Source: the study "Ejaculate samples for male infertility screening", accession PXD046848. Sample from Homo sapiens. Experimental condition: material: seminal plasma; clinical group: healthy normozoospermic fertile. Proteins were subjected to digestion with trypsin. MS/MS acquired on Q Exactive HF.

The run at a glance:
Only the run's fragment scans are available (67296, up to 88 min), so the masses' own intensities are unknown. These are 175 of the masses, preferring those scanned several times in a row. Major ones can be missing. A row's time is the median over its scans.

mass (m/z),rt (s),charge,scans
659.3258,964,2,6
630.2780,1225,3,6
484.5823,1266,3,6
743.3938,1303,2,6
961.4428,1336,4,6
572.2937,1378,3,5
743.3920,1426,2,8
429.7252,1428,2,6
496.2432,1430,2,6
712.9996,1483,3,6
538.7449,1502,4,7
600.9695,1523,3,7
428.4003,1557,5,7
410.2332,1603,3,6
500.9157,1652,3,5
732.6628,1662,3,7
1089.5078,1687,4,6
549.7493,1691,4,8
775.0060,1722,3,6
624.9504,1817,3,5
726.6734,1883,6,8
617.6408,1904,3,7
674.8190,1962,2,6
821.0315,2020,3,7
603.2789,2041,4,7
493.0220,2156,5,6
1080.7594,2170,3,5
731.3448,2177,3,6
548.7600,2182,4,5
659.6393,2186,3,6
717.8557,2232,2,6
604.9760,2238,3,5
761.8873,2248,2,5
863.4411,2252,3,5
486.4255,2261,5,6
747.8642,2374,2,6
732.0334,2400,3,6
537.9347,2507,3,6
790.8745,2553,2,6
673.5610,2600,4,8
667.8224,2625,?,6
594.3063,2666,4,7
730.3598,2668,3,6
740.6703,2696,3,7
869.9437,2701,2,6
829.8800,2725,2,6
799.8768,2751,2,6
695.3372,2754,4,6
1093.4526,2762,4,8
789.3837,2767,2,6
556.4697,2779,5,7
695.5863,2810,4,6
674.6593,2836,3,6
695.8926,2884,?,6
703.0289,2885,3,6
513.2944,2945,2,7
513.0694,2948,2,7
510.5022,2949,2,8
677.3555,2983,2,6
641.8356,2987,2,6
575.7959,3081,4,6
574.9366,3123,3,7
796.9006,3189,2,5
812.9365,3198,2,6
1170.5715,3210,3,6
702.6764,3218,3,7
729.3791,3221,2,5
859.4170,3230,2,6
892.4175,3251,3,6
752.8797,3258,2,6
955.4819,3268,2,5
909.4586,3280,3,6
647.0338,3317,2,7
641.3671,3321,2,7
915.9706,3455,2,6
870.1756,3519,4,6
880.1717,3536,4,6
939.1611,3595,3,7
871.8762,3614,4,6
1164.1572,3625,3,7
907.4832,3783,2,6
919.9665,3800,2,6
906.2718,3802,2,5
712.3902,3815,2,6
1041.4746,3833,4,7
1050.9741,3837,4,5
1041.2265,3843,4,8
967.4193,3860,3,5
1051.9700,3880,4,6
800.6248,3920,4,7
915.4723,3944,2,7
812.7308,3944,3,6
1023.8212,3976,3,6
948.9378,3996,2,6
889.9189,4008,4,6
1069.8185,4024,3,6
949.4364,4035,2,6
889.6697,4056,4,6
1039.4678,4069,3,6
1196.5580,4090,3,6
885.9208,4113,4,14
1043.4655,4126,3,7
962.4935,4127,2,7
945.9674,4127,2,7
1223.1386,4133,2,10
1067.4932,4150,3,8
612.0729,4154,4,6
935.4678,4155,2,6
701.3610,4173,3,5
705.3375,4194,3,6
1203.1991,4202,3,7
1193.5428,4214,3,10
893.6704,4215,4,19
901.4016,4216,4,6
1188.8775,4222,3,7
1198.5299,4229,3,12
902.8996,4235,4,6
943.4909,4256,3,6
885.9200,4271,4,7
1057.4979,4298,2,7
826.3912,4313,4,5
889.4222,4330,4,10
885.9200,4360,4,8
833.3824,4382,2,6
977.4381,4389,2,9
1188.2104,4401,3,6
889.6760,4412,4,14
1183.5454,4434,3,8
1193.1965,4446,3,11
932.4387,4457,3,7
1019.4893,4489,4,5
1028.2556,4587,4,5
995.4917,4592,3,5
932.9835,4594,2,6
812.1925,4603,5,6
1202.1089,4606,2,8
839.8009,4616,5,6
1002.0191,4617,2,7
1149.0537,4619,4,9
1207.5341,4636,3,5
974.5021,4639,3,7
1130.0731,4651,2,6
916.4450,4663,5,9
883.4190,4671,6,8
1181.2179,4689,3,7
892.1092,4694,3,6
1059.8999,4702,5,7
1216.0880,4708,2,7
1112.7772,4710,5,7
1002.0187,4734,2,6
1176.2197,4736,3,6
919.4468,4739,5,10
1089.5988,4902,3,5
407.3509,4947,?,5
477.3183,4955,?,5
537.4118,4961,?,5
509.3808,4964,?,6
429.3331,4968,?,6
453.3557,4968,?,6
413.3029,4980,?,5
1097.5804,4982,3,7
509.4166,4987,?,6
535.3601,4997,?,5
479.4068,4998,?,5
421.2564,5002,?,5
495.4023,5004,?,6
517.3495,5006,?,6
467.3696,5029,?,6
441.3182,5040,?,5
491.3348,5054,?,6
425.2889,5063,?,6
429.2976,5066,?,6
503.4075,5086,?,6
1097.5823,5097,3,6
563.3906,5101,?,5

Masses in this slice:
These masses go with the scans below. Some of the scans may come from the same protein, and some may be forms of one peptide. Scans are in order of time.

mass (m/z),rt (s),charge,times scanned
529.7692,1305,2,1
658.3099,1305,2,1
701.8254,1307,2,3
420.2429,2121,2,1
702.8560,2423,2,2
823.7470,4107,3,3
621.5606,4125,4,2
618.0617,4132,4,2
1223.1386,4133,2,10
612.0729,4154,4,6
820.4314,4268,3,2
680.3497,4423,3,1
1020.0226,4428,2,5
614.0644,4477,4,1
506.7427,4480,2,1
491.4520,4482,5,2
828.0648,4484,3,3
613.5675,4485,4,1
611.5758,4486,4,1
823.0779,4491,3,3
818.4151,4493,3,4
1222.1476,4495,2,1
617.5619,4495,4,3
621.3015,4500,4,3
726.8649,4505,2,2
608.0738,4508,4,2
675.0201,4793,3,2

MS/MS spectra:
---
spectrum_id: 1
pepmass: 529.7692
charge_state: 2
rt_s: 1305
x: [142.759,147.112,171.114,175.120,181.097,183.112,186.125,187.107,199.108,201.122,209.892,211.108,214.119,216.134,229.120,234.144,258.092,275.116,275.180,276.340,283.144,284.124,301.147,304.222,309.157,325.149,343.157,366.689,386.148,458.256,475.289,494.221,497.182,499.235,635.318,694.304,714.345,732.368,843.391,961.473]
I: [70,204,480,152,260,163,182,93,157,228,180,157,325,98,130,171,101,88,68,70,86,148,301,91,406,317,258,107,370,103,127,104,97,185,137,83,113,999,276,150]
Best match: PTQPC[Carbamidomethyl]QLSK, 99%
Protein: NPC intracellular cholesterol transporter 2 (NPC2, P61916)
Explained peaks: {"y1": 147.112, "a2": 171.114, "b2-H2O": 181.097, "int. LS-H2O": 183.112, "b2": 199.108, "int. LS": 201.122, "y2-H2O": 216.134, "y2": 234.144, "int. PC[Carbamidomethyl]": 258.092, "b3-H2O": 309.157, "y6 2+": 366.689, "int. QPC[Carbamidomethyl]": 386.148, "y4-NH3": 458.256, "y4": 475.289, "int. PC[Carbamidomethyl]QL": 499.235, "y5": 635.318, "b6-H2O": 694.304, "y6": 732.368, "y7-NH3": 843.391, "y8": 961.473}

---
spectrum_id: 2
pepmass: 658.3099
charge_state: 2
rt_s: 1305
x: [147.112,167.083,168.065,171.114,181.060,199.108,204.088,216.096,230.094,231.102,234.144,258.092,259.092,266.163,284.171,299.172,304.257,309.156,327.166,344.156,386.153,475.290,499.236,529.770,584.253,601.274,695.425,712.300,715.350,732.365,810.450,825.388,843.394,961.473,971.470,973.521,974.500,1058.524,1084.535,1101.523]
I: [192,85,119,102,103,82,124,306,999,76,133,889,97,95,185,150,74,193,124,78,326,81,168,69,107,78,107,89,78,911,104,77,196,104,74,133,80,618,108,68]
Against scan 1, this peptide measures about 257.08 Da heavier. The peaks in common include scan 1's y1, y2, y4, y6 and y8.
Best match: PC[Carbamidomethyl]PTQPC[Carbamidomethyl]QLSK, 99%
Protein: NPC intracellular cholesterol transporter 2 (NPC2, P61916)
Explained peaks: {"y1": 147.112, "int. PT-CO": 171.114, "int. PT": 199.108, "a2": 230.094, "y2": 234.144, "b2": 258.092, "y5-H2O 2+": 309.156, "int. PTQ": 327.166, "y4": 475.290, "int. PC[Carbamidomethyl]QL": 499.236, "y9 2+": 529.770, "b5": 584.253, "y10-NH3 2+": 601.274, "y6-NH3": 715.350, "y6": 732.365, "y7-NH3": 843.394, "y8": 961.473, "y9": 1058.524}

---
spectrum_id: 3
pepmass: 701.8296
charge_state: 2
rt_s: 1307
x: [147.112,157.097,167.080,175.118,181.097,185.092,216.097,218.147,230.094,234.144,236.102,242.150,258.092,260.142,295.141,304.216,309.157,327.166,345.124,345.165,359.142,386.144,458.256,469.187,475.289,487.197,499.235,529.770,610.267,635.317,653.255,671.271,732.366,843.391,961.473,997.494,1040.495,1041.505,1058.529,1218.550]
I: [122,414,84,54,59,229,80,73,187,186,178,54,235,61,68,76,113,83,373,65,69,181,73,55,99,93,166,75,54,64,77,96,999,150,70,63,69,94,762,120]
Compared with scan 2, this peptide measures about 87.04 Da heavier. Recurring here: scan 2's y1, y2, y4, y6, y8, y9 and y9 2+. Shifted by that mass: scan 2's b2 to 345.124 (b3 here).
Best match: SPC[Carbamidomethyl]PTQPC[Carbamidomethyl]QLSK, 99%
Protein: NPC intracellular cholesterol transporter 2 (NPC2, P61916)
Explained peaks: {"y1": 147.112, "a2": 157.097, "b2-H2O": 167.080, "b2": 185.092, "int. PC[Carbamidomethyl]-CO": 230.094, "y2": 234.144, "int. QL": 242.150, "int. PC[Carbamidomethyl]": 258.092, "int. PTQ-H2O": 309.157, "int. PTQ": 327.166, "b3": 345.124, "y4-NH3": 458.256, "y4": 475.289, "int. C[Carbamidomethyl]PTQ": 487.197, "int. PC[Carbamidomethyl]QL": 499.235, "y9 2+": 529.770, "y5": 635.317, "b6": 671.271, "y6": 732.366, "y7-NH3": 843.391, "y8": 961.473, "y9-NH3": 1041.505, "y9": 1058.529, "y10": 1218.550}

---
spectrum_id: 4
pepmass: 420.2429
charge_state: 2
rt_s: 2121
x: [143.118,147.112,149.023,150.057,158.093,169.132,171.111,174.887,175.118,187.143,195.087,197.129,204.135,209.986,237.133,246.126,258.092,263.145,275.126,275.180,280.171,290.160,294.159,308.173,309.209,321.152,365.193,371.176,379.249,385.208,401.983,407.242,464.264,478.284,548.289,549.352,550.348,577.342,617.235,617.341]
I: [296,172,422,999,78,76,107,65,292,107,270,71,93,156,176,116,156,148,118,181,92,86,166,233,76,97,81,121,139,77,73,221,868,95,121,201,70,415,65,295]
Best match: AVVHGILM, 95%
Protein: NPC intracellular cholesterol transporter 2 (NPC2, P61916)
Explained peaks: {"a2": 143.118, "y1": 150.057, "b2": 171.111, "int. HG": 195.087, "int. VH": 237.133, "y2": 263.145, "b6-H2O 2+": 280.171, "int. VHG": 294.159, "int. HGI": 308.173, "b4": 407.242, "b5": 464.264, "a6": 549.352, "b6": 577.342}

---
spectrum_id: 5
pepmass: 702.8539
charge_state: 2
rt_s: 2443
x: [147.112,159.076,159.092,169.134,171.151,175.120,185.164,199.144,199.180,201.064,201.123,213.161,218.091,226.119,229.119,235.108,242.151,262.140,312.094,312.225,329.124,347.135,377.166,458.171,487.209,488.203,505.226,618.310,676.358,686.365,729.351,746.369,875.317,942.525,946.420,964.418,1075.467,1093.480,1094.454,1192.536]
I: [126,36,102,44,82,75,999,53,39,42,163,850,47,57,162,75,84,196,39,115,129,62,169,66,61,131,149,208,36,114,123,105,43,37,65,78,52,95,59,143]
Best match: LVVEW[Dioxidation]QLQDDK, 90%
Protein: NPC intracellular cholesterol transporter 2 (NPC2, P61916)
Explained peaks: {"y1": 147.112, "imm. W": 159.092, "int. VV-CO": 171.151, "a2": 185.164, "int. VV": 199.144, "int. VE-CO": 201.123, "b2": 213.161, "int. VE": 229.119, "int. QL": 242.151, "y2": 262.140, "b3": 312.225, "int. W[Dioxidation]Q": 347.135, "y3": 377.166, "y4-H2O": 487.209, "y4-NH3": 488.203, "y4": 505.226, "y5": 618.310, "y6-NH3": 729.351, "y6": 746.369, "y7-H2O": 946.420, "y8-H2O": 1075.467, "y8": 1093.480, "y9": 1192.536}

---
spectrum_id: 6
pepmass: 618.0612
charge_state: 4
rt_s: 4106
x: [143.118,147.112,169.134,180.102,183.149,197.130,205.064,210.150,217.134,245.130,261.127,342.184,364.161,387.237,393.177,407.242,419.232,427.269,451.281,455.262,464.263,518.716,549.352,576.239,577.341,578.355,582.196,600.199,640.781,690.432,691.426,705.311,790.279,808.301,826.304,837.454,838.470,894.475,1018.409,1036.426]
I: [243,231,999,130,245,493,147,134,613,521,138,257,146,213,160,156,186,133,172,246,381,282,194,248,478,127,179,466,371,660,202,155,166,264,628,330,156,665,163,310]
Against scan 4, the neutral mass is about 1629.74 Da heavier. Shared peaks include that scan's b4, b5 and b6.
Best match: AVVHGILM[Oxidation]GVPVPFPIPEPDGC[Carbamidomethyl]K plus an aluminium ion in place of three protons (+23.958 Da), site not determined, 90%
Protein: NPC intracellular cholesterol transporter 2 (NPC2, P61916)
Explained peaks: {"a2": 143.118, "y1": 147.112, "int. M[Oxidation]G": 205.064, "int. LM[Oxidation]": 261.127, "y3": 364.161, "b4": 407.242, "b8 2+": 419.232, "int. PFPI": 455.262, "b5": 464.263, "y9 2+": 518.716, "b6": 577.341, "y5-H2O": 582.196, "y5": 600.199, "y11 2+": 640.781, "b7": 690.432, "y7-H2O": 808.301, "y7": 826.304, "b8": 837.454, "b9": 894.475, "y9-H2O": 1018.409, "y9": 1036.426}

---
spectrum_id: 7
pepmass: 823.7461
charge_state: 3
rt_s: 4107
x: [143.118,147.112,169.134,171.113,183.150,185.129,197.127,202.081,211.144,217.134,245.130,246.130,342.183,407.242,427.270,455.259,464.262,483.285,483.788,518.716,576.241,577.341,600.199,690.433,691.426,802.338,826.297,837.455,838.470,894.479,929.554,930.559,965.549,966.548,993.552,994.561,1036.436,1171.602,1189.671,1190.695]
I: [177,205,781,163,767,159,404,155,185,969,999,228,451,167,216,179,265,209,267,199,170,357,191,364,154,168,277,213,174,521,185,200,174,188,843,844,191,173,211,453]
Same neutral mass as scan 6, at another charge and at about the same time. Shared peaks include that scan's b7, b8, b9, y1, y5, y7, y9 and y9 2+.
Best match: AVVHGILM[Oxidation]GVPVPFPIPEPDGC[Carbamidomethyl]K with an aluminium ion in place of three protons (+23.958 Da) (unlocalised), 90%
Protein: NPC intracellular cholesterol transporter 2 (NPC2, P61916)
Explained peaks: {"a2": 143.118, "y1": 147.112, "b2": 171.113, "b4": 407.242, "b5": 464.262, "y9 2+": 518.716, "b6": 577.341, "y5": 600.199, "b7": 690.433, "y7": 826.297, "b8": 837.455, "b9": 894.479, "b10-CH4SO": 929.554, "b10-CH4SO 13C": 930.559, "b10": 993.552, "b10 13C": 994.561, "y9": 1036.436, "b12": 1189.671}

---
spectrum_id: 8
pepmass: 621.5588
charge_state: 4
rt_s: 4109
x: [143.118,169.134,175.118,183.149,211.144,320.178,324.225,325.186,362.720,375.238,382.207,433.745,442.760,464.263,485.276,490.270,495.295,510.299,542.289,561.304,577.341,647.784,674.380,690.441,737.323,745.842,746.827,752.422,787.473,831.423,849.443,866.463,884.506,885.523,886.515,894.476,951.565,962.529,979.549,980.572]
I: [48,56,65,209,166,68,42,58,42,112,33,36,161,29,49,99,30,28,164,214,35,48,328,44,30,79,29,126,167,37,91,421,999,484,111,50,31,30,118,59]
Best match: not identified

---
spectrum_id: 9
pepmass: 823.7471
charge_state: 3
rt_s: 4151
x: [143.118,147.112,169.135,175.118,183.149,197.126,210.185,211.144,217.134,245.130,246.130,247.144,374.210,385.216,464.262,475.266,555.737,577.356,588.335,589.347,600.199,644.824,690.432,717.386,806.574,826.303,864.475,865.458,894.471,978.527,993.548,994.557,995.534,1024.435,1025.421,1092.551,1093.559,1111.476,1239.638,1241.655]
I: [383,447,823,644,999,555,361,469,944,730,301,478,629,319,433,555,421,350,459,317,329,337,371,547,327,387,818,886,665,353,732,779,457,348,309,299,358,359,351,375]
Best match: AVVHGILM[Oxidation]GVPVPFPIPEPDGC[Carbamidomethyl]K with an aluminium ion in place of three protons (+23.958 Da); the site is not settled, 40%
Protein: NPC intracellular cholesterol transporter 2 (NPC2, P61916), if the peptide is right
Explained peaks: {"a2": 143.118, "y1": 147.112, "int. ILM[Oxidation]": 374.210, "b5": 464.262, "b6": 577.356, "y5": 600.199, "b7": 690.432, "y7": 826.303, "b9": 894.471, "b10": 993.548, "b10 13C": 994.557}

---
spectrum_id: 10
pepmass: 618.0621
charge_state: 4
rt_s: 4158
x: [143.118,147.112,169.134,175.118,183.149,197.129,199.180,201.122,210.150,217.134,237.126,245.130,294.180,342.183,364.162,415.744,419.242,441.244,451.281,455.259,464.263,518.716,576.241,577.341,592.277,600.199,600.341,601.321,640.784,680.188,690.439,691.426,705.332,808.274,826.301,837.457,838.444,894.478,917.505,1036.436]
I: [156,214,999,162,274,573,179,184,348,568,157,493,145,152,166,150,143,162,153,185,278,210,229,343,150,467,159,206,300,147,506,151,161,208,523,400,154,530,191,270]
Same neutral mass as scan 7, in a different charge state. Shared peaks include that scan's b7, b8, b9, y1, y5, y7, y9 and y9 2+.
Best match: AVVHGILM[Oxidation]GVPVPFPIPEPDGC[Carbamidomethyl]K with an aluminium ion in place of three protons (+23.958 Da); the site is not settled, 90%
Protein: NPC intracellular cholesterol transporter 2 (NPC2, P61916)
Explained peaks: {"a2": 143.118, "y1": 147.112, "int. VP-CO": 169.134, "int. VP": 197.129, "int. PF-CO": 217.134, "int. PF": 245.130, "int. PVP": 294.180, "y3": 364.162, "b8 2+": 419.242, "b5": 464.263, "y9 2+": 518.716, "b6": 577.341, "y5": 600.199, "y11 2+": 640.784, "int. PEPD[Cation:Al]GC[Carbamidomethyl]": 680.188, "b7": 690.439, "y7-H2O": 808.274, "y7": 826.301, "b8": 837.457, "b9": 894.478, "y9": 1036.436}

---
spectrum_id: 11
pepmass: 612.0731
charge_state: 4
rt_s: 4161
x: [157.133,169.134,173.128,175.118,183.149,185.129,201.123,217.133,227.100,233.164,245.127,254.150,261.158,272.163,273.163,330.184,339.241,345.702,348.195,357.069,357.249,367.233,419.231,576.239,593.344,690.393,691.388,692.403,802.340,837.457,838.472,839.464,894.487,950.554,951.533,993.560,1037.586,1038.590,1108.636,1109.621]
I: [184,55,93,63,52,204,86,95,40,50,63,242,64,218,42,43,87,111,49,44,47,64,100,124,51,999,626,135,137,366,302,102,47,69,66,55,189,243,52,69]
Against scan 6, the neutral mass is about 23.95 Da lighter. Recurring here: scan 6's b8, b8 2+ and b9. Shifted by that mass: that scan's y5 to 576.239, y7 to 802.340.
Best match: AVVHGILM[Oxidation]GVPVPFPIPEPDGC[Carbamidomethyl]K, 60%
Protein: NPC intracellular cholesterol transporter 2 (NPC2, P61916), if the peptide is right
Explained peaks: {"b8 2+": 419.231, "y5": 576.239, "y7": 802.340, "b8": 837.457, "b9": 894.487, "b10": 993.560}

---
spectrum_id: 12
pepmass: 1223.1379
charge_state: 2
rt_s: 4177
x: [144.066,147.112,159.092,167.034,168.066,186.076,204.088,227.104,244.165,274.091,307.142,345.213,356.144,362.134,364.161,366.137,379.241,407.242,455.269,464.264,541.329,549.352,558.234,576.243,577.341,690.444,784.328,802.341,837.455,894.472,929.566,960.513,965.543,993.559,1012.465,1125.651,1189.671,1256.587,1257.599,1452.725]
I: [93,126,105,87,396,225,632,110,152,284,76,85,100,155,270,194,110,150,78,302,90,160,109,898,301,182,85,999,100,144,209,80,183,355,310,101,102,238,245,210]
Compared with scan 6, the neutral mass is about 23.95 Da lighter. The peaks in common include that scan's b4, b5, b6, b8, b9, y1 and y3. Shifted by that mass: that scan's y5 to 576.243, y7 to 802.341, y9 to 1012.465.
Best match: AVVHGILM[Oxidation]GVPVPFPIPEPDGC[Carbamidomethyl]K, 99%
Protein: NPC intracellular cholesterol transporter 2 (NPC2, P61916)
Explained peaks: {"y1": 147.112, "y2": 307.142, "y3": 364.161, "a4": 379.241, "b4": 407.242, "b5": 464.264, "a6": 549.352, "y5-H2O": 558.234, "y5": 576.243, "b6": 577.341, "y7-H2O": 784.328, "y7": 802.341, "b8": 837.455, "b9": 894.472, "b10": 993.559, "y9": 1012.465, "b12": 1189.671, "y11": 1256.587, "y11 13C": 1257.599, "y13": 1452.725}

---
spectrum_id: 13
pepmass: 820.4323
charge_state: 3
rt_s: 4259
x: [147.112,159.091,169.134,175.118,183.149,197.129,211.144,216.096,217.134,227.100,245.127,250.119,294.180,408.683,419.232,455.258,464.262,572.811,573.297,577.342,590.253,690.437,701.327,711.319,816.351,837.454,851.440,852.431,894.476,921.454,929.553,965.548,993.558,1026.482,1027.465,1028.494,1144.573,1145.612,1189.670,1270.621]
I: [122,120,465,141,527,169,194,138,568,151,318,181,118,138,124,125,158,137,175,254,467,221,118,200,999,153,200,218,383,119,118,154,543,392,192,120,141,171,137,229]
Best match: no reliable match

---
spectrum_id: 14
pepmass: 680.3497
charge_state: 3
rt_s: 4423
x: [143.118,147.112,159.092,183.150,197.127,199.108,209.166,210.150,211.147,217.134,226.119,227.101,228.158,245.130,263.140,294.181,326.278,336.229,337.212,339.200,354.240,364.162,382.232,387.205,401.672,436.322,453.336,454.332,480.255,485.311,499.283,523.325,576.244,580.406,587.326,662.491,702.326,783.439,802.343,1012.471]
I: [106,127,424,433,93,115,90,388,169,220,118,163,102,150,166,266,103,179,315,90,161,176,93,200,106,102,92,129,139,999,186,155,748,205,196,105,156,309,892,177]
Compared with scan 12, the neutral mass is about 406.23 Da lighter. The peaks in common include that scan's y1, y3, y5, y7 and y9. Moved by the same mass: scan 12's b10 to 587.326 (b6 here), b12 to 783.439 (b8 here).
Best match: GILM[Oxidation]GVPVPFPIPEPDGC[Carbamidomethyl]K, 90%
Protein: NPC intracellular cholesterol transporter 2 (NPC2, P61916)
Explained peaks: {"a2": 143.118, "y1": 147.112, "int. PVP": 294.181, "y3": 364.162, "y7 2+": 401.672, "b6-CH4SO": 523.325, "y5": 576.244, "b6": 587.326, "b8": 783.439, "y7": 802.343, "y9": 1012.471}

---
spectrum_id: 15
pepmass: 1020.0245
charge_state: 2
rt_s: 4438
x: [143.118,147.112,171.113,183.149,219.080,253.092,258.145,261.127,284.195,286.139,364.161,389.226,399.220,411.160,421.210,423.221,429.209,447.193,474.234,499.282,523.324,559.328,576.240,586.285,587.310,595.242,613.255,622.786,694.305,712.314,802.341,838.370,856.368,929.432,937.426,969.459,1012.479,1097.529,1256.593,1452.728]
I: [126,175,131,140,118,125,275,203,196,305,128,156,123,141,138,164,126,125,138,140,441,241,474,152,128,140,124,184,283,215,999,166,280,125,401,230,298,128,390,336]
Same neutral mass as scan 14, at another charge and at about the same time. Recurring here: scan 14's y1, y3, y5, y7 and y9.
Best match: GILM[Oxidation]GVPVPFPIPEPDGC[Carbamidomethyl]K, 99%
Protein: NPC intracellular cholesterol transporter 2 (NPC2, P61916)
Explained peaks: {"a2": 143.118, "y1": 147.112, "b2": 171.113, "b3": 284.195, "y3": 364.161, "b6-CH4SO": 523.324, "y5": 576.240, "y7": 802.341, "y9": 1012.479, "y11": 1256.593, "y13": 1452.728}

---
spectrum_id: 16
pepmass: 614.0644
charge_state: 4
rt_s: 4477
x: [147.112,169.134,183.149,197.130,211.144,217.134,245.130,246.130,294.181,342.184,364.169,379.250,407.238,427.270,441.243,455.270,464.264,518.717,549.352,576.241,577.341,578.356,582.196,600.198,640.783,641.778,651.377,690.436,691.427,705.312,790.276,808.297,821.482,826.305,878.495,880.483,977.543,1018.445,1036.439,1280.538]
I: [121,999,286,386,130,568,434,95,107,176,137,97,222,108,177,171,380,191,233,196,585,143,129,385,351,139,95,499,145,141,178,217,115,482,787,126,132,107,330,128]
Relative to scan 6, the neutral mass is about 15.99 Da lighter. Shared peaks include scan 6's b7, y1, y3, y5, y7, y9, y9 2+ and y11 2+. Shifted by that mass: scan 6's b8 to 821.482, b9 to 878.495.
Best match: AVVHGILMGVPVPFPIPEPDGC[Carbamidomethyl]K plus an aluminium ion in place of three protons (+23.958 Da), site not determined, 90%
Protein: NPC intracellular cholesterol transporter 2 (NPC2, P61916)
Explained peaks: {"y1": 147.112, "int. VP-CO": 169.134, "int. PI-CO": 183.149, "int. VP": 197.130, "int. PI": 211.144, "int. PF-CO": 217.134, "int. PF": 245.130, "int. PF 13C": 246.130, "int. PVP": 294.181, "int. PFP": 342.184, "y3": 364.169, "b4": 407.238, "b5": 464.264, "y9 2+": 518.717, "a6": 549.352, "b6": 577.341, "y5-H2O": 582.196, "y5": 600.198, "y11 2+": 640.783, "b7": 690.436, "y7-H2O": 808.297, "b8": 821.482, "y7": 826.305, "b9": 878.495, "b10": 977.543, "y9": 1036.439, "y11": 1280.538}

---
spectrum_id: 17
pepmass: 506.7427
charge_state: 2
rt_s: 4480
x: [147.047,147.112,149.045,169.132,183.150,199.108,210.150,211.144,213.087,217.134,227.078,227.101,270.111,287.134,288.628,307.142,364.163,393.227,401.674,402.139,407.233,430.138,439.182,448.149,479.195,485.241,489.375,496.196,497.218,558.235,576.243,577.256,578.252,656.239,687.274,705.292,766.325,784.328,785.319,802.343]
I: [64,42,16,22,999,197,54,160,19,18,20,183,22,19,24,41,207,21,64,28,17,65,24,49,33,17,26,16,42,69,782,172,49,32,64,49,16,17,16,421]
Against scan 14, this peptide measures about 1026.56 Da lighter. The peaks in common include that scan's y1, y3, y5, y7 and y7 2+.
Best match: PIPEPDGC[Carbamidomethyl]K, 99%
Protein: NPC intracellular cholesterol transporter 2 (NPC2, P61916)
Explained peaks: {"y1": 147.112, "a2": 183.150, "int. PE-CO": 199.108, "b2": 211.144, "int. PD": 213.087, "int. PE": 227.101, "y5 2+": 288.628, "y2": 307.142, "y3": 364.163, "y7 2+": 401.674, "int. PDGC[Carbamidomethyl]": 430.138, "int. PEPD": 439.182, "y4": 479.195, "y5-H2O": 558.235, "y5": 576.243, "int. PEPDGC[Carbamidomethyl]": 656.239, "y6-H2O": 687.274, "y6": 705.292, "y7-H2O": 784.328, "y7-NH3": 785.319, "y7": 802.343}

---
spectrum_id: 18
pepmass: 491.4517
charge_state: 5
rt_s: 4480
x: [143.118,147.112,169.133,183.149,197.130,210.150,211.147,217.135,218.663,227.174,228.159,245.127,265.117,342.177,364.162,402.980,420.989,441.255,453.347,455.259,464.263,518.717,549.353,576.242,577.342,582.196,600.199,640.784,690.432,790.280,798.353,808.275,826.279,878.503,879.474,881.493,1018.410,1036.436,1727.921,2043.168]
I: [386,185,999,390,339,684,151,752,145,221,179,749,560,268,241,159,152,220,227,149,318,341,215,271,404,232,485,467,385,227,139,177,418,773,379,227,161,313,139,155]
Best match: AVVHGILMGVPVPFPIPEPDGC[Carbamidomethyl]K with an aluminium ion in place of three protons (+23.958 Da) (unlocalised), 40%
Protein: NPC intracellular cholesterol transporter 2 (NPC2, P61916), if the peptide is right
Explained peaks: {"a2": 143.118, "y1": 147.112, "y3": 364.162, "b5": 464.263, "y9 2+": 518.717, "a6": 549.353, "b6": 577.342, "y5-H2O": 582.196, "y5": 600.199, "y11 2+": 640.784, "b7": 690.432, "y7-H2O": 808.275, "b9": 878.503, "y9-H2O": 1018.410, "y9": 1036.436}

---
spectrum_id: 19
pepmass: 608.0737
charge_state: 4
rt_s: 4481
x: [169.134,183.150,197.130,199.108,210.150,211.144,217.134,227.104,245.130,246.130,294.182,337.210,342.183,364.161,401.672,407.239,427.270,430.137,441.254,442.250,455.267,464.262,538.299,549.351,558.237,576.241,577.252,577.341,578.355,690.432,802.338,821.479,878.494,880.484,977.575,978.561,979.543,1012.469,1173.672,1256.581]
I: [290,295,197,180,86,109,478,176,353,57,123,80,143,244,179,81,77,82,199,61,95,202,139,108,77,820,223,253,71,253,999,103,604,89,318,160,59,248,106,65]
Against scan 12, this peptide measures about 16.00 Da lighter. Recurring here: scan 12's b4, b5, b6, y3, y5, y7, y9 and y11. Moved by the same mass: that scan's b9 to 878.494, b10 to 977.575, b12 to 1173.672.
Best match: AVVHGILMGVPVPFPIPEPDGC[Carbamidomethyl]K, 99%
Protein: NPC intracellular cholesterol transporter 2 (NPC2, P61916)
Explained peaks: {"int. VP-CO": 169.134, "int. PI-CO": 183.150, "int. VP": 197.130, "int. PI": 211.144, "int. LM": 245.130, "int. PVP": 294.182, "y3": 364.161, "y7 2+": 401.672, "b4": 407.239, "int. PDGC[Carbamidomethyl]": 430.137, "int. PFPI": 455.267, "b5": 464.262, "int. PVPFP": 538.299, "a6": 549.351, "y5-H2O": 558.237, "y5": 576.241, "b6": 577.341, "b7": 690.432, "y7": 802.338, "b8": 821.479, "b9": 878.494, "b10": 977.575, "y9": 1012.469, "b12": 1173.672, "y11": 1256.581}

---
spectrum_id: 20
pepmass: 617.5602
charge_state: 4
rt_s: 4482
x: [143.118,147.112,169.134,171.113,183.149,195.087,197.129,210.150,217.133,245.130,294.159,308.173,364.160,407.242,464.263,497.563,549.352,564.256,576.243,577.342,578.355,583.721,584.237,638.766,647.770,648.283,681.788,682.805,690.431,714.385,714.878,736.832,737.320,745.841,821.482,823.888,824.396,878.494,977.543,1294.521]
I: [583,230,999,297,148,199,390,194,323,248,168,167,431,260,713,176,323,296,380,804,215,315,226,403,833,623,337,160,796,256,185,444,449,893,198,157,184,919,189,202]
Relative to scan 19, this peptide measures about 37.95 Da heavier. Recurring here: that scan's b4, b5, b6, b7, b8, b9, y3 and y5. Moved by the same mass: that scan's y11 to 1294.521.
Best match: AVVHGILMGVPVPFPIPEPDGC[Carbamidomethyl]K and a calcium ion in place of two protons (+37.947 Da), position not fixed by the fragments, 90%
Protein: NPC intracellular cholesterol transporter 2 (NPC2, P61916)
Explained peaks: {"a2": 143.118, "y1": 147.112, "int. VP-CO": 169.134, "b2": 171.113, "int. HG": 195.087, "int. VP": 197.129, "int. LM": 245.130, "int. VHG": 294.159, "int. HGI": 308.173, "y3": 364.160, "b4": 407.242, "b5": 464.263, "a6": 549.352, "y5": 576.243, "b6": 577.342, "y11-H2O 2+": 638.766, "y11 2+": 647.770, "b7": 690.431, "y13-H2O 2+": 736.832, "y13-NH3 2+": 737.320, "y13 2+": 745.841, "b8": 821.482, "y15 2+": 823.888, "y15 2+ 13C": 824.396, "b9": 878.494, "b10": 977.543, "y11": 1294.521}

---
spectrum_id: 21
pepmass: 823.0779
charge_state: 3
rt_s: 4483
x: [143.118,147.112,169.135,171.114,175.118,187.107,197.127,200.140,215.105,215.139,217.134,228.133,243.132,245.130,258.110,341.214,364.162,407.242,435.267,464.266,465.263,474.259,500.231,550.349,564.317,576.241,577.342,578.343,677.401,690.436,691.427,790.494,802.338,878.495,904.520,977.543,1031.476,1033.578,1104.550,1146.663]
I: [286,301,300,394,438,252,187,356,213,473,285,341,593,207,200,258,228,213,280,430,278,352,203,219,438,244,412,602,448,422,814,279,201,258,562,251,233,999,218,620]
Best match: AVVHGILMGVPVPFPIPEPDGC[Carbamidomethyl]K and a calcium ion in place of two protons (+37.947 Da), position not fixed by the fragments, 40%
Protein: NPC intracellular cholesterol transporter 2 (NPC2, P61916), if the peptide is right
Explained peaks: {"a2": 143.118, "y1": 147.112, "b2": 171.114, "y3": 364.162, "b4": 407.242, "b5": 464.266, "y5": 576.241, "b6": 577.342, "b12-H2O 2+": 578.343, "b7": 690.436, "b9": 878.495, "b10": 977.543}

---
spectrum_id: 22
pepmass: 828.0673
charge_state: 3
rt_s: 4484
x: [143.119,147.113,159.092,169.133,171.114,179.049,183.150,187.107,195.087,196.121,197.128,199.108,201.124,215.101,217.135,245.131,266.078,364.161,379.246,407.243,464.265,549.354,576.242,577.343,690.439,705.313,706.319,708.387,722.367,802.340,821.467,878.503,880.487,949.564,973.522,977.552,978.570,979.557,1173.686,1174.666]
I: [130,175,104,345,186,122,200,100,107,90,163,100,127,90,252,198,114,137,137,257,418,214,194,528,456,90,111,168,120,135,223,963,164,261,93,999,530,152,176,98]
Against scan 19, the neutral mass is about 52.91 Da heavier. Shared peaks include that scan's b5, b6, b7, b8, b9, b12, y3 and y5.
Best match: AVVHGILMGVPVPFPIPEPDGC[Carbamidomethyl]K with an iron(III) ion in place of three protons (+52.911 Da); the site is not settled, 90%
Protein: NPC intracellular cholesterol transporter 2 (NPC2, P61916)
Explained peaks: {"a2": 143.119, "y1": 147.113, "int. VP-CO": 169.133, "b2": 171.114, "int. HG": 195.087, "int. VP": 197.128, "int. LM": 245.131, "y3": 364.161, "a4": 379.246, "b4": 407.243, "b5": 464.265, "a6": 549.354, "y5": 576.242, "b6": 577.343, "b7": 690.439, "b8": 821.467, "b9": 878.503, "a10": 949.564, "b10": 977.552, "b12": 1173.686}

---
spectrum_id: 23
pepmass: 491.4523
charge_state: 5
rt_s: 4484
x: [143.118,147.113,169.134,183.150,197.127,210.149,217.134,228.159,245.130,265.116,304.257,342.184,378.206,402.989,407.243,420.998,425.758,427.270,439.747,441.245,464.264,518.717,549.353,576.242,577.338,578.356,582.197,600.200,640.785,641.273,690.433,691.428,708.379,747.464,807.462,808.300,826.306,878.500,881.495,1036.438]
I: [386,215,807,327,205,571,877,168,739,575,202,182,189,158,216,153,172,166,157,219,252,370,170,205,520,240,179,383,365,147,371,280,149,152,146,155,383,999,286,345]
Best match: AVVHGILMGVPVPFPIPEPDGC[Carbamidomethyl]K with an aluminium ion in place of three protons (+23.958 Da) (unlocalised), 40%
Protein: NPC intracellular cholesterol transporter 2 (NPC2, P61916), if the peptide is right
Explained peaks: {"a2": 143.118, "y1": 147.113, "int. LM": 245.130, "int. PFP": 342.184, "b4": 407.243, "b9 2+": 439.747, "b5": 464.264, "y9 2+": 518.717, "a6": 549.353, "b6": 577.338, "y5-H2O": 582.197, "y5": 600.200, "y11 2+": 640.785, "b7": 690.433, "y7-H2O": 808.300, "y7": 826.306, "b9": 878.500, "y9": 1036.438}

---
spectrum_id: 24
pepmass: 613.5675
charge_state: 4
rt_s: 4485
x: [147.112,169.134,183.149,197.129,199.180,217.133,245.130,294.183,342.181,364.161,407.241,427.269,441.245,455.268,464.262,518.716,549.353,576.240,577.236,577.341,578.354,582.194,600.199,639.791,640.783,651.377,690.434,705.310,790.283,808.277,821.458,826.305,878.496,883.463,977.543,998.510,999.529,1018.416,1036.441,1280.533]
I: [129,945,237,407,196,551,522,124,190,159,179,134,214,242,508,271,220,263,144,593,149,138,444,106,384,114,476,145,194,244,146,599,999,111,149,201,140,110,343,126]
Relative to scan 19, this peptide measures about 21.98 Da heavier. Shared peaks include that scan's b4, b5, b6, b7, b9, y3 and y5.
Best match: AVVHGILMGVPVPFPIPEPDGC[Carbamidomethyl]K with a sodium ion in place of a proton (+21.982 Da); the site is not settled, 90%
Protein: NPC intracellular cholesterol transporter 2 (NPC2, P61916)
Explained peaks: {"y1": 147.112, "int. PFP": 342.181, "y3": 364.161, "b4": 407.241, "int. PVPF": 441.245, "b5": 464.262, "y5": 576.240, "b6": 577.341, "y11 2+": 639.791, "b7": 690.434, "b8": 821.458, "b9": 878.496, "b10": 977.543}

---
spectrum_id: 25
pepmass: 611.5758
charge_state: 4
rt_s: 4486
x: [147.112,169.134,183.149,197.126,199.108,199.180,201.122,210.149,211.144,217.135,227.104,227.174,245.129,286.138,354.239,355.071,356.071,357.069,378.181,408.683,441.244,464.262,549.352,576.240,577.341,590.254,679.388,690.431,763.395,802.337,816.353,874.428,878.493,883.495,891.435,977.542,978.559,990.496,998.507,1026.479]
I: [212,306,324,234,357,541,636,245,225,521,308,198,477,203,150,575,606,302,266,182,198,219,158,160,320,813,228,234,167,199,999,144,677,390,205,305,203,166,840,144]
Best match: AVVHGILMGVPVPFPIPEPDGC[Propionamide]K, 40%
Protein: NPC intracellular cholesterol transporter 2 (NPC2, P61916), if the peptide is right
Explained peaks: {"y1": 147.112, "y3": 378.181, "y7 2+": 408.683, "b5": 464.262, "a6": 549.352, "b6": 577.341, "y5": 590.254, "b7": 690.431, "y7": 816.353, "b9": 878.493, "b10": 977.542, "y9": 1026.479}

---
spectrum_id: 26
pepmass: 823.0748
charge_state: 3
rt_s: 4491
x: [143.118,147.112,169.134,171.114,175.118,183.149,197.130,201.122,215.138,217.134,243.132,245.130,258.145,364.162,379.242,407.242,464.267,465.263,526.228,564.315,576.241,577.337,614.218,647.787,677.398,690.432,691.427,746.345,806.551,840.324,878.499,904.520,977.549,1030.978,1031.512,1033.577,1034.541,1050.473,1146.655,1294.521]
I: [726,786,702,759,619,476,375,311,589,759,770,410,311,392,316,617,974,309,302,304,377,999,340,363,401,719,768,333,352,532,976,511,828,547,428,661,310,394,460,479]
The same neutral mass as scan 20, in a different charge state and at about the same time. Shared peaks include scan 20's b6, b7, b9, b10, y1, y3, y5 and y11.
Best match: AVVHGILMGVPVPFPIPEPDGC[Carbamidomethyl]K plus a calcium ion in place of two protons (+37.947 Da), site not determined, 90%
Protein: NPC intracellular cholesterol transporter 2 (NPC2, P61916)
Explained peaks: {"a2": 143.118, "y1": 147.112, "int. VP-CO": 169.134, "b2": 171.114, "int. VP": 197.130, "int. LM": 245.130, "y3": 364.162, "a4": 379.242, "b4": 407.242, "b5": 464.267, "y5": 576.241, "b6": 577.337, "y11 2+": 647.787, "b7": 690.432, "b9": 878.499, "b10": 977.549, "y19 2+": 1030.978, "y11": 1294.521}

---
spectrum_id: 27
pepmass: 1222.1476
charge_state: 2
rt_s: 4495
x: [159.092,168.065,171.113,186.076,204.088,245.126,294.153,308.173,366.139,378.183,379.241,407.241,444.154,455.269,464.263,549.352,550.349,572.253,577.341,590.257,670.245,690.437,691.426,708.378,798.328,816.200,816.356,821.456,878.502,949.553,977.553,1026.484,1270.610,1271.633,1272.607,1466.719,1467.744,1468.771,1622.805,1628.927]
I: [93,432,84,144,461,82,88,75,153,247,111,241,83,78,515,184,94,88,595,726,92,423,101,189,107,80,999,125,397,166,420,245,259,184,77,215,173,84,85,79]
Compared with scan 19, the neutral mass is about 14.01 Da heavier. Recurring here: that scan's b4, b5, b6, b7, b9 and b10. Moved by the same mass: that scan's y3 to 378.183, y5 to 590.257, y7 to 816.356, y9 to 1026.484, y11 to 1270.610.
Best match: AVVHGILMGVPVPFPIPEPDGC[Propionamide]K, 70%
Protein: NPC intracellular cholesterol transporter 2 (NPC2, P61916), if the peptide is right
Explained peaks: {"b2": 171.113, "int. PF": 245.126, "int. VHG": 294.153, "int. HGI": 308.173, "y3": 378.183, "a4": 379.241, "b4": 407.241, "int. PDGC[Propionamide]": 444.154, "b5": 464.263, "a6": 549.352, "y5-H2O": 572.253, "b6": 577.341, "y5": 590.257, "int. PEPDGC[Propionamide]": 670.245, "b7": 690.437, "y7": 816.356, "b8": 821.456, "b9": 878.502, "b10": 977.553, "y9": 1026.484, "y11": 1270.610, "y13": 1466.719, "y15": 1622.805}

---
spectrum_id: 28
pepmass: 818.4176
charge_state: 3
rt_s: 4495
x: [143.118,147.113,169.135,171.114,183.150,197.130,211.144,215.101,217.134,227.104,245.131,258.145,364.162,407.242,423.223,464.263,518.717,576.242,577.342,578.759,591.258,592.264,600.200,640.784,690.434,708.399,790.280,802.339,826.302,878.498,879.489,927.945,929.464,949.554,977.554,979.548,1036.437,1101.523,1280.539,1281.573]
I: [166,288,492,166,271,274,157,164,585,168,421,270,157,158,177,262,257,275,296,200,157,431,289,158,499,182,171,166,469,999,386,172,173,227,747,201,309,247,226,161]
The same neutral mass as scan 16, at another charge and at about the same time. Recurring here: scan 16's y1, y3, y5, y7, y9, y9 2+, y11 and y11 2+.
Best match: AVVHGILMGVPVPFPIPEPDGC[Carbamidomethyl]K with an aluminium ion in place of three protons (+23.958 Da) (unlocalised), 90%
Protein: NPC intracellular cholesterol transporter 2 (NPC2, P61916)
Explained peaks: {"a2": 143.118, "y1": 147.113, "int. VP-CO": 169.135, "b2": 171.114, "int. PI-CO": 183.150, "int. VP": 197.130, "int. PI": 211.144, "int. PE": 227.104, "int. LM": 245.131, "y3": 364.162, "b4": 407.242, "b5": 464.263, "y9 2+": 518.717, "b6": 577.342, "y10 2+": 592.264, "y5": 600.200, "y11 2+": 640.784, "b7": 690.434, "y7": 826.302, "b9": 878.498, "b10": 977.554, "y9": 1036.437, "y11": 1280.539}

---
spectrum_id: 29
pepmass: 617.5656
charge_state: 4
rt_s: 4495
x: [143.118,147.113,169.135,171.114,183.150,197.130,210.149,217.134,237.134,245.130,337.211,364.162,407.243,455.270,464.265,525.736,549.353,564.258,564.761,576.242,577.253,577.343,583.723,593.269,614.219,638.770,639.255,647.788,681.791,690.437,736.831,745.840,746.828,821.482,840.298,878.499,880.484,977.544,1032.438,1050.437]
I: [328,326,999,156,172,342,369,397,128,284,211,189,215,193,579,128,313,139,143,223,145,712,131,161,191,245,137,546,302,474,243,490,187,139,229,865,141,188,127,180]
Against scan 19, the neutral mass is about 37.97 Da heavier. Recurring here: scan 19's b4, b5, b6, b7, b8, b9, y3 and y5. Moved by the same mass: scan 19's y7 to 840.298, y9 to 1050.437.
Best match: AVVHGILMGVPVPFPIPEPDGC[Carbamidomethyl]K and a potassium ion in place of a proton (+37.956 Da), position not fixed by the fragments, 90%
Protein: NPC intracellular cholesterol transporter 2 (NPC2, P61916)
Explained peaks: {"a2": 143.118, "y1": 147.113, "int. VP-CO": 169.135, "b2": 171.114, "int. VP": 197.130, "int. PF-CO": 217.134, "int. VH": 237.134, "int. PF": 245.130, "y3": 364.162, "b4": 407.243, "int. PFPI": 455.270, "b5": 464.265, "a6": 549.353, "y5": 576.242, "b6": 577.343, "y11-H2O 2+": 638.770, "y11-NH3 2+": 639.255, "y11 2+": 647.788, "b7": 690.437, "y13-H2O 2+": 736.831, "y13 2+": 745.840, "b8": 821.482, "y7": 840.298, "b9": 878.499, "b10": 977.544, "y9-H2O": 1032.438, "y9": 1050.437}

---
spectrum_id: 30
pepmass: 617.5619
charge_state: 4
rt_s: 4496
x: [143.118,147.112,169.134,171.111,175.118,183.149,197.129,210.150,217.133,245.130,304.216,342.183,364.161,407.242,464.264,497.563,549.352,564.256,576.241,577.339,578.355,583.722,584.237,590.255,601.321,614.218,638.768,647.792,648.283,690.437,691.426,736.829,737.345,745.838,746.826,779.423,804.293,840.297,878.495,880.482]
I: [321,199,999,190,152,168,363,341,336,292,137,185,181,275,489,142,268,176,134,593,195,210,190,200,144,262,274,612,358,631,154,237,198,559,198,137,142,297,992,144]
Same precursor as scan 29 and at about the same time. The peaks in common include that scan's b7, b9, y1, y3, y5, y7, y11 2+ and y13 2+.
Best match: AVVHGILMGVPVPFPIPEPDGC[Carbamidomethyl]K plus a potassium ion in place of a proton (+37.956 Da), site not determined, 90%
Protein: NPC intracellular cholesterol transporter 2 (NPC2, P61916)
Explained peaks: {"a2": 143.118, "y1": 147.112, "int. VP-CO": 169.134, "b2": 171.111, "int. VP": 197.129, "int. LM": 245.130, "int. PFP": 342.183, "y3": 364.161, "b4": 407.242, "b5": 464.264, "a6": 549.352, "y5": 576.241, "b6": 577.339, "y10-H2O 2+": 590.255, "y11-H2O 2+": 638.768, "y11 2+": 647.792, "b7": 690.437, "y13-H2O 2+": 736.829, "y13 2+": 745.838, "y7": 840.297, "b9": 878.495}

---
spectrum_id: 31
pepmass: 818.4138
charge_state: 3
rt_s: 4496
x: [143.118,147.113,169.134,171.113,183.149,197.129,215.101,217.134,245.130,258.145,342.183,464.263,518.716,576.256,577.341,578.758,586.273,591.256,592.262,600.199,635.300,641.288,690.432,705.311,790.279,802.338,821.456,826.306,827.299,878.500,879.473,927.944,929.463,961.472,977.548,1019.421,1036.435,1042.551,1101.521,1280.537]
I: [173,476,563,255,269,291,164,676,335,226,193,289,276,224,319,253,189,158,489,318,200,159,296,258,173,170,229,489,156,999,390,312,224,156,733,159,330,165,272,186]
Same neutral mass as scan 16, in a different charge state and at about the same time. Recurring here: that scan's b9, b10, y1, y5, y7, y9, y9 2+ and y11.
Best match: AVVHGILMGVPVPFPIPEPDGC[Carbamidomethyl]K, carrying an aluminium ion in place of three protons (+23.958 Da) at an undetermined site, 90%
Protein: NPC intracellular cholesterol transporter 2 (NPC2, P61916)
Explained peaks: {"a2": 143.118, "y1": 147.113, "int. VP-CO": 169.134, "b2": 171.113, "int. VP": 197.129, "int. LM": 245.130, "int. PFP": 342.183, "b5": 464.263, "y9 2+": 518.716, "b6": 577.341, "y10 2+": 592.262, "y5": 600.199, "b7": 690.432, "b8": 821.456, "y7": 826.306, "b9": 878.500, "b10": 977.548, "y9-NH3": 1019.421, "y9": 1036.435, "y11": 1280.537}

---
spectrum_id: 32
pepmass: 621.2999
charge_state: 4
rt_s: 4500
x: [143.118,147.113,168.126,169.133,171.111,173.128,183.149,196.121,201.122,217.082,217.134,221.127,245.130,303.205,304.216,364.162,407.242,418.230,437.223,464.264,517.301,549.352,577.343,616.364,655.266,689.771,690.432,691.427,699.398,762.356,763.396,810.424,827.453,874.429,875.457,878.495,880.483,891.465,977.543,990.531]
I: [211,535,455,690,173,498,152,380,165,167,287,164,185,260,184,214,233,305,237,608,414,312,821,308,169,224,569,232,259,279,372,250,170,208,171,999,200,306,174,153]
Best match: AVVHGILMGVPVPFPIPEPDGC[Carbamidomethyl]K with an iron(III) ion in place of three protons (+52.911 Da) (unlocalised), 40%
Protein: NPC intracellular cholesterol transporter 2 (NPC2, P61916), if the peptide is right
Explained peaks: {"a2": 143.118, "y1": 147.113, "b2": 171.111, "y3": 364.162, "b4": 407.242, "b5": 464.264, "a6": 549.352, "b6": 577.343, "y11 2+": 655.266, "b7": 690.432, "b9": 878.495, "b10": 977.543}

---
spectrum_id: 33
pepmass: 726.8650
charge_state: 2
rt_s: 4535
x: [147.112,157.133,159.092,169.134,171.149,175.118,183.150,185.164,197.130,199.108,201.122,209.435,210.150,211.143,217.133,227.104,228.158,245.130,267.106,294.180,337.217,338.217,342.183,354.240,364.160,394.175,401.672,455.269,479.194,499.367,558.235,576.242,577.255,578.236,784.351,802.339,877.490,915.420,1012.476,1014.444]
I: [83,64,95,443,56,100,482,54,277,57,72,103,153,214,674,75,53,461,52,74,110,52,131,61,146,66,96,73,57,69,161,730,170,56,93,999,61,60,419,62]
Against scan 17, the neutral mass is about 440.24 Da heavier. Recurring here: scan 17's y1, y3, y4, y5, y7 and y7 2+.
Best match: PVPFPIPEPDGC[Carbamidomethyl]K, 99%
Protein: NPC intracellular cholesterol transporter 2 (NPC2, P61916)
Explained peaks: {"y1": 147.112, "a2": 169.134, "int. PI-CO": 183.150, "b2": 197.130, "int. PE-CO": 199.108, "int. PI": 211.143, "int. PE": 227.104, "b3": 294.180, "y3": 364.160, "y7 2+": 401.672, "y4": 479.194, "y5-H2O": 558.235, "y5": 576.242, "y7": 802.339, "y8": 915.420, "y9": 1012.476}

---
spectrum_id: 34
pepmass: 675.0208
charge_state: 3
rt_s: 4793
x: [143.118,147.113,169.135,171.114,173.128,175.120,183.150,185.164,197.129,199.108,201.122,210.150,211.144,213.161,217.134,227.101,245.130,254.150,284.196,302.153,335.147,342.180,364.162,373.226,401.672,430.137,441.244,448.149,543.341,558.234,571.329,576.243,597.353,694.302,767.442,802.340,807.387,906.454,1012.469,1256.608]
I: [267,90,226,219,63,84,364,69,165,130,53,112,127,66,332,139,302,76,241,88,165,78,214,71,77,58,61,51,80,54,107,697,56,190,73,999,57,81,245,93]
Compared with scan 14, this peptide measures about 15.99 Da lighter. Shared peaks include scan 14's y1, y3, y5, y7, y7 2+ and y9. Moved by the same mass: scan 14's b6 to 571.329, b8 to 767.442.
Best match: GILMGVPVPFPIPEPDGC[Carbamidomethyl]K, 99%
Protein: NPC intracellular cholesterol transporter 2 (NPC2, P61916)
Explained peaks: {"a2": 143.118, "y1": 147.113, "int. VP-CO": 169.135, "b2": 171.114, "int. PI-CO": 183.150, "int. VP": 197.129, "int. PE-CO": 199.108, "int. PI": 211.144, "int. PE": 227.101, "int. LM": 245.130, "int. GVP": 254.150, "b3": 284.196, "int. LMG": 302.153, "int. PFP": 342.180, "y3": 364.162, "y7 2+": 401.672, "int. PDGC[Carbamidomethyl]": 430.137, "y5-H2O": 558.234, "b6": 571.329, "y5": 576.243, "b8": 767.442, "y7": 802.340, "y9": 1012.469, "y11": 1256.608}

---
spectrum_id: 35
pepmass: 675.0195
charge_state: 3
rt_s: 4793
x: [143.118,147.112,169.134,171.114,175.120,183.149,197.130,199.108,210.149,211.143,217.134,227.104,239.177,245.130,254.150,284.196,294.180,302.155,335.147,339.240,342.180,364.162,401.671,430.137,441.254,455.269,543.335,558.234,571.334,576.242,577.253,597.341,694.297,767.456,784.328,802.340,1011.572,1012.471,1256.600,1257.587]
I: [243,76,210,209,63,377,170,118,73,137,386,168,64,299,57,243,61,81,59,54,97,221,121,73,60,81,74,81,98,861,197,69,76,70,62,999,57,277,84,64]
The same precursor as scan 34 and at about the same time. Shared peaks include scan 34's b8, y1, y3, y5, y7, y7 2+, y9 and y11.
Best match: GILMGVPVPFPIPEPDGC[Carbamidomethyl]K, 99%
Protein: NPC intracellular cholesterol transporter 2 (NPC2, P61916)
Explained peaks: {"a2": 143.118, "y1": 147.112, "int. VP-CO": 169.134, "b2": 171.114, "int. PI-CO": 183.149, "int. VP": 197.130, "int. PE-CO": 199.108, "int. PI": 211.143, "int. PE": 227.104, "int. LM": 245.130, "int. GVP": 254.150, "b3": 284.196, "int. PVP": 294.180, "int. LMG": 302.155, "int. PFP": 342.180, "y3": 364.162, "y7 2+": 401.671, "int. PDGC[Carbamidomethyl]": 430.137, "a6": 543.335, "y5-H2O": 558.234, "b6": 571.334, "y5": 576.242, "b8": 767.456, "y7-H2O": 784.328, "y7": 802.340, "b10": 1011.572, "y9": 1012.471, "y11": 1256.600}

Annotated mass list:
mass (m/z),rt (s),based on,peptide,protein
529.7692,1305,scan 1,PTQPC[Carbamidomethyl]QLSK,NPC2
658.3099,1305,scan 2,PC[Carbamidomethyl]PTQPC[Carbamidomethyl]QLSK,NPC2
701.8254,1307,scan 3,SPC[Carbamidomethyl]PTQPC[Carbamidomethyl]QLSK,NPC2
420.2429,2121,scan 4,AVVHGILM,NPC2
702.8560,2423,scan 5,LVVEW[Dioxidation]QLQDDK,NPC2
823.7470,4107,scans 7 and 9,AVVHGILM[Oxidation]GVPVPFPIPEPDGC[Carbamidomethyl]K with an aluminium ion in place of three protons (+23.958 Da); the site is not settled,NPC2
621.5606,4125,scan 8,not assigned,-
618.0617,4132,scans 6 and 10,"AVVHGILM[Oxidation]GVPVPFPIPEPDGC[Carbamidomethyl]K plus an aluminium ion in place of three protons (+23.958 Da), site not determined",NPC2
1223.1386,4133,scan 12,AVVHGILM[Oxidation]GVPVPFPIPEPDGC[Carbamidomethyl]K,NPC2
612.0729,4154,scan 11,AVVHGILM[Oxidation]GVPVPFPIPEPDGC[Carbamidomethyl]K (uncertain),"NPC2, if the peptide is right"
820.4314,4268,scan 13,not assigned,-
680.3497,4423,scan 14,GILM[Oxidation]GVPVPFPIPEPDGC[Carbamidomethyl]K,NPC2
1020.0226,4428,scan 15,GILM[Oxidation]GVPVPFPIPEPDGC[Carbamidomethyl]K,NPC2
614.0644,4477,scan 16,"AVVHGILMGVPVPFPIPEPDGC[Carbamidomethyl]K, carrying an aluminium ion in place of three protons (+23.958 Da) at an undetermined site",NPC2
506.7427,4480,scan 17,PIPEPDGC[Carbamidomethyl]K,NPC2
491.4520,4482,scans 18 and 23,"AVVHGILMGVPVPFPIPEPDGC[Carbamidomethyl]K, carrying an aluminium ion in place of three protons (+23.958 Da) at an undetermined site (only a guess)","NPC2, if the peptide is right"
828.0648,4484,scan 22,"AVVHGILMGVPVPFPIPEPDGC[Carbamidomethyl]K plus an iron(III) ion in place of three protons (+52.911 Da), site not determined",NPC2
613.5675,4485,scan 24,AVVHGILMGVPVPFPIPEPDGC[Carbamidomethyl]K + a sodium ion in place of a proton (+21.982 Da) (site open),NPC2
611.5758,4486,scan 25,AVVHGILMGVPVPFPIPEPDGC[Propionamide]K (only a guess),"NPC2, if the peptide is right"
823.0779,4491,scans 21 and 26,"AVVHGILMGVPVPFPIPEPDGC[Carbamidomethyl]K and a calcium ion in place of two protons (+37.947 Da), position not fixed by the fragments",NPC2
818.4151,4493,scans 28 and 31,"AVVHGILMGVPVPFPIPEPDGC[Carbamidomethyl]K and an aluminium ion in place of three protons (+23.958 Da), position not fixed by the fragments",NPC2
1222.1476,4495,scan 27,AVVHGILMGVPVPFPIPEPDGC[Propionamide]K (uncertain),"NPC2, if the peptide is right"
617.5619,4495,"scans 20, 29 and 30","AVVHGILMGVPVPFPIPEPDGC[Carbamidomethyl]K and a potassium ion in place of a proton (+37.956 Da), position not fixed by the fragments",NPC2
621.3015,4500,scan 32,AVVHGILMGVPVPFPIPEPDGC[Carbamidomethyl]K with an iron(III) ion in place of three protons (+52.911 Da) (unlocalised) (only a guess),"NPC2, if the peptide is right"
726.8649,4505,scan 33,PVPFPIPEPDGC[Carbamidomethyl]K,NPC2
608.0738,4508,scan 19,AVVHGILMGVPVPFPIPEPDGC[Carbamidomethyl]K,NPC2
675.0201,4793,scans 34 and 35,GILMGVPVPFPIPEPDGC[Carbamidomethyl]K,NPC2

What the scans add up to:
- Scans 1, 2, 3, 4, 5, 6, 7, 10, 12, 14, 15, 16, 17, 19, 20, 22, 24, 26, 28, 29, 30, 31, 33, 34 and 35: 9 peptides of NPC intracellular cholesterol transporter 2 (NPC2, P61916). These scans cover residues 40-51, 72-94 and 124-134 of its 151 residues. Scans 9, 11, 18, 21, 23, 25, 27 and 32 may belong here too.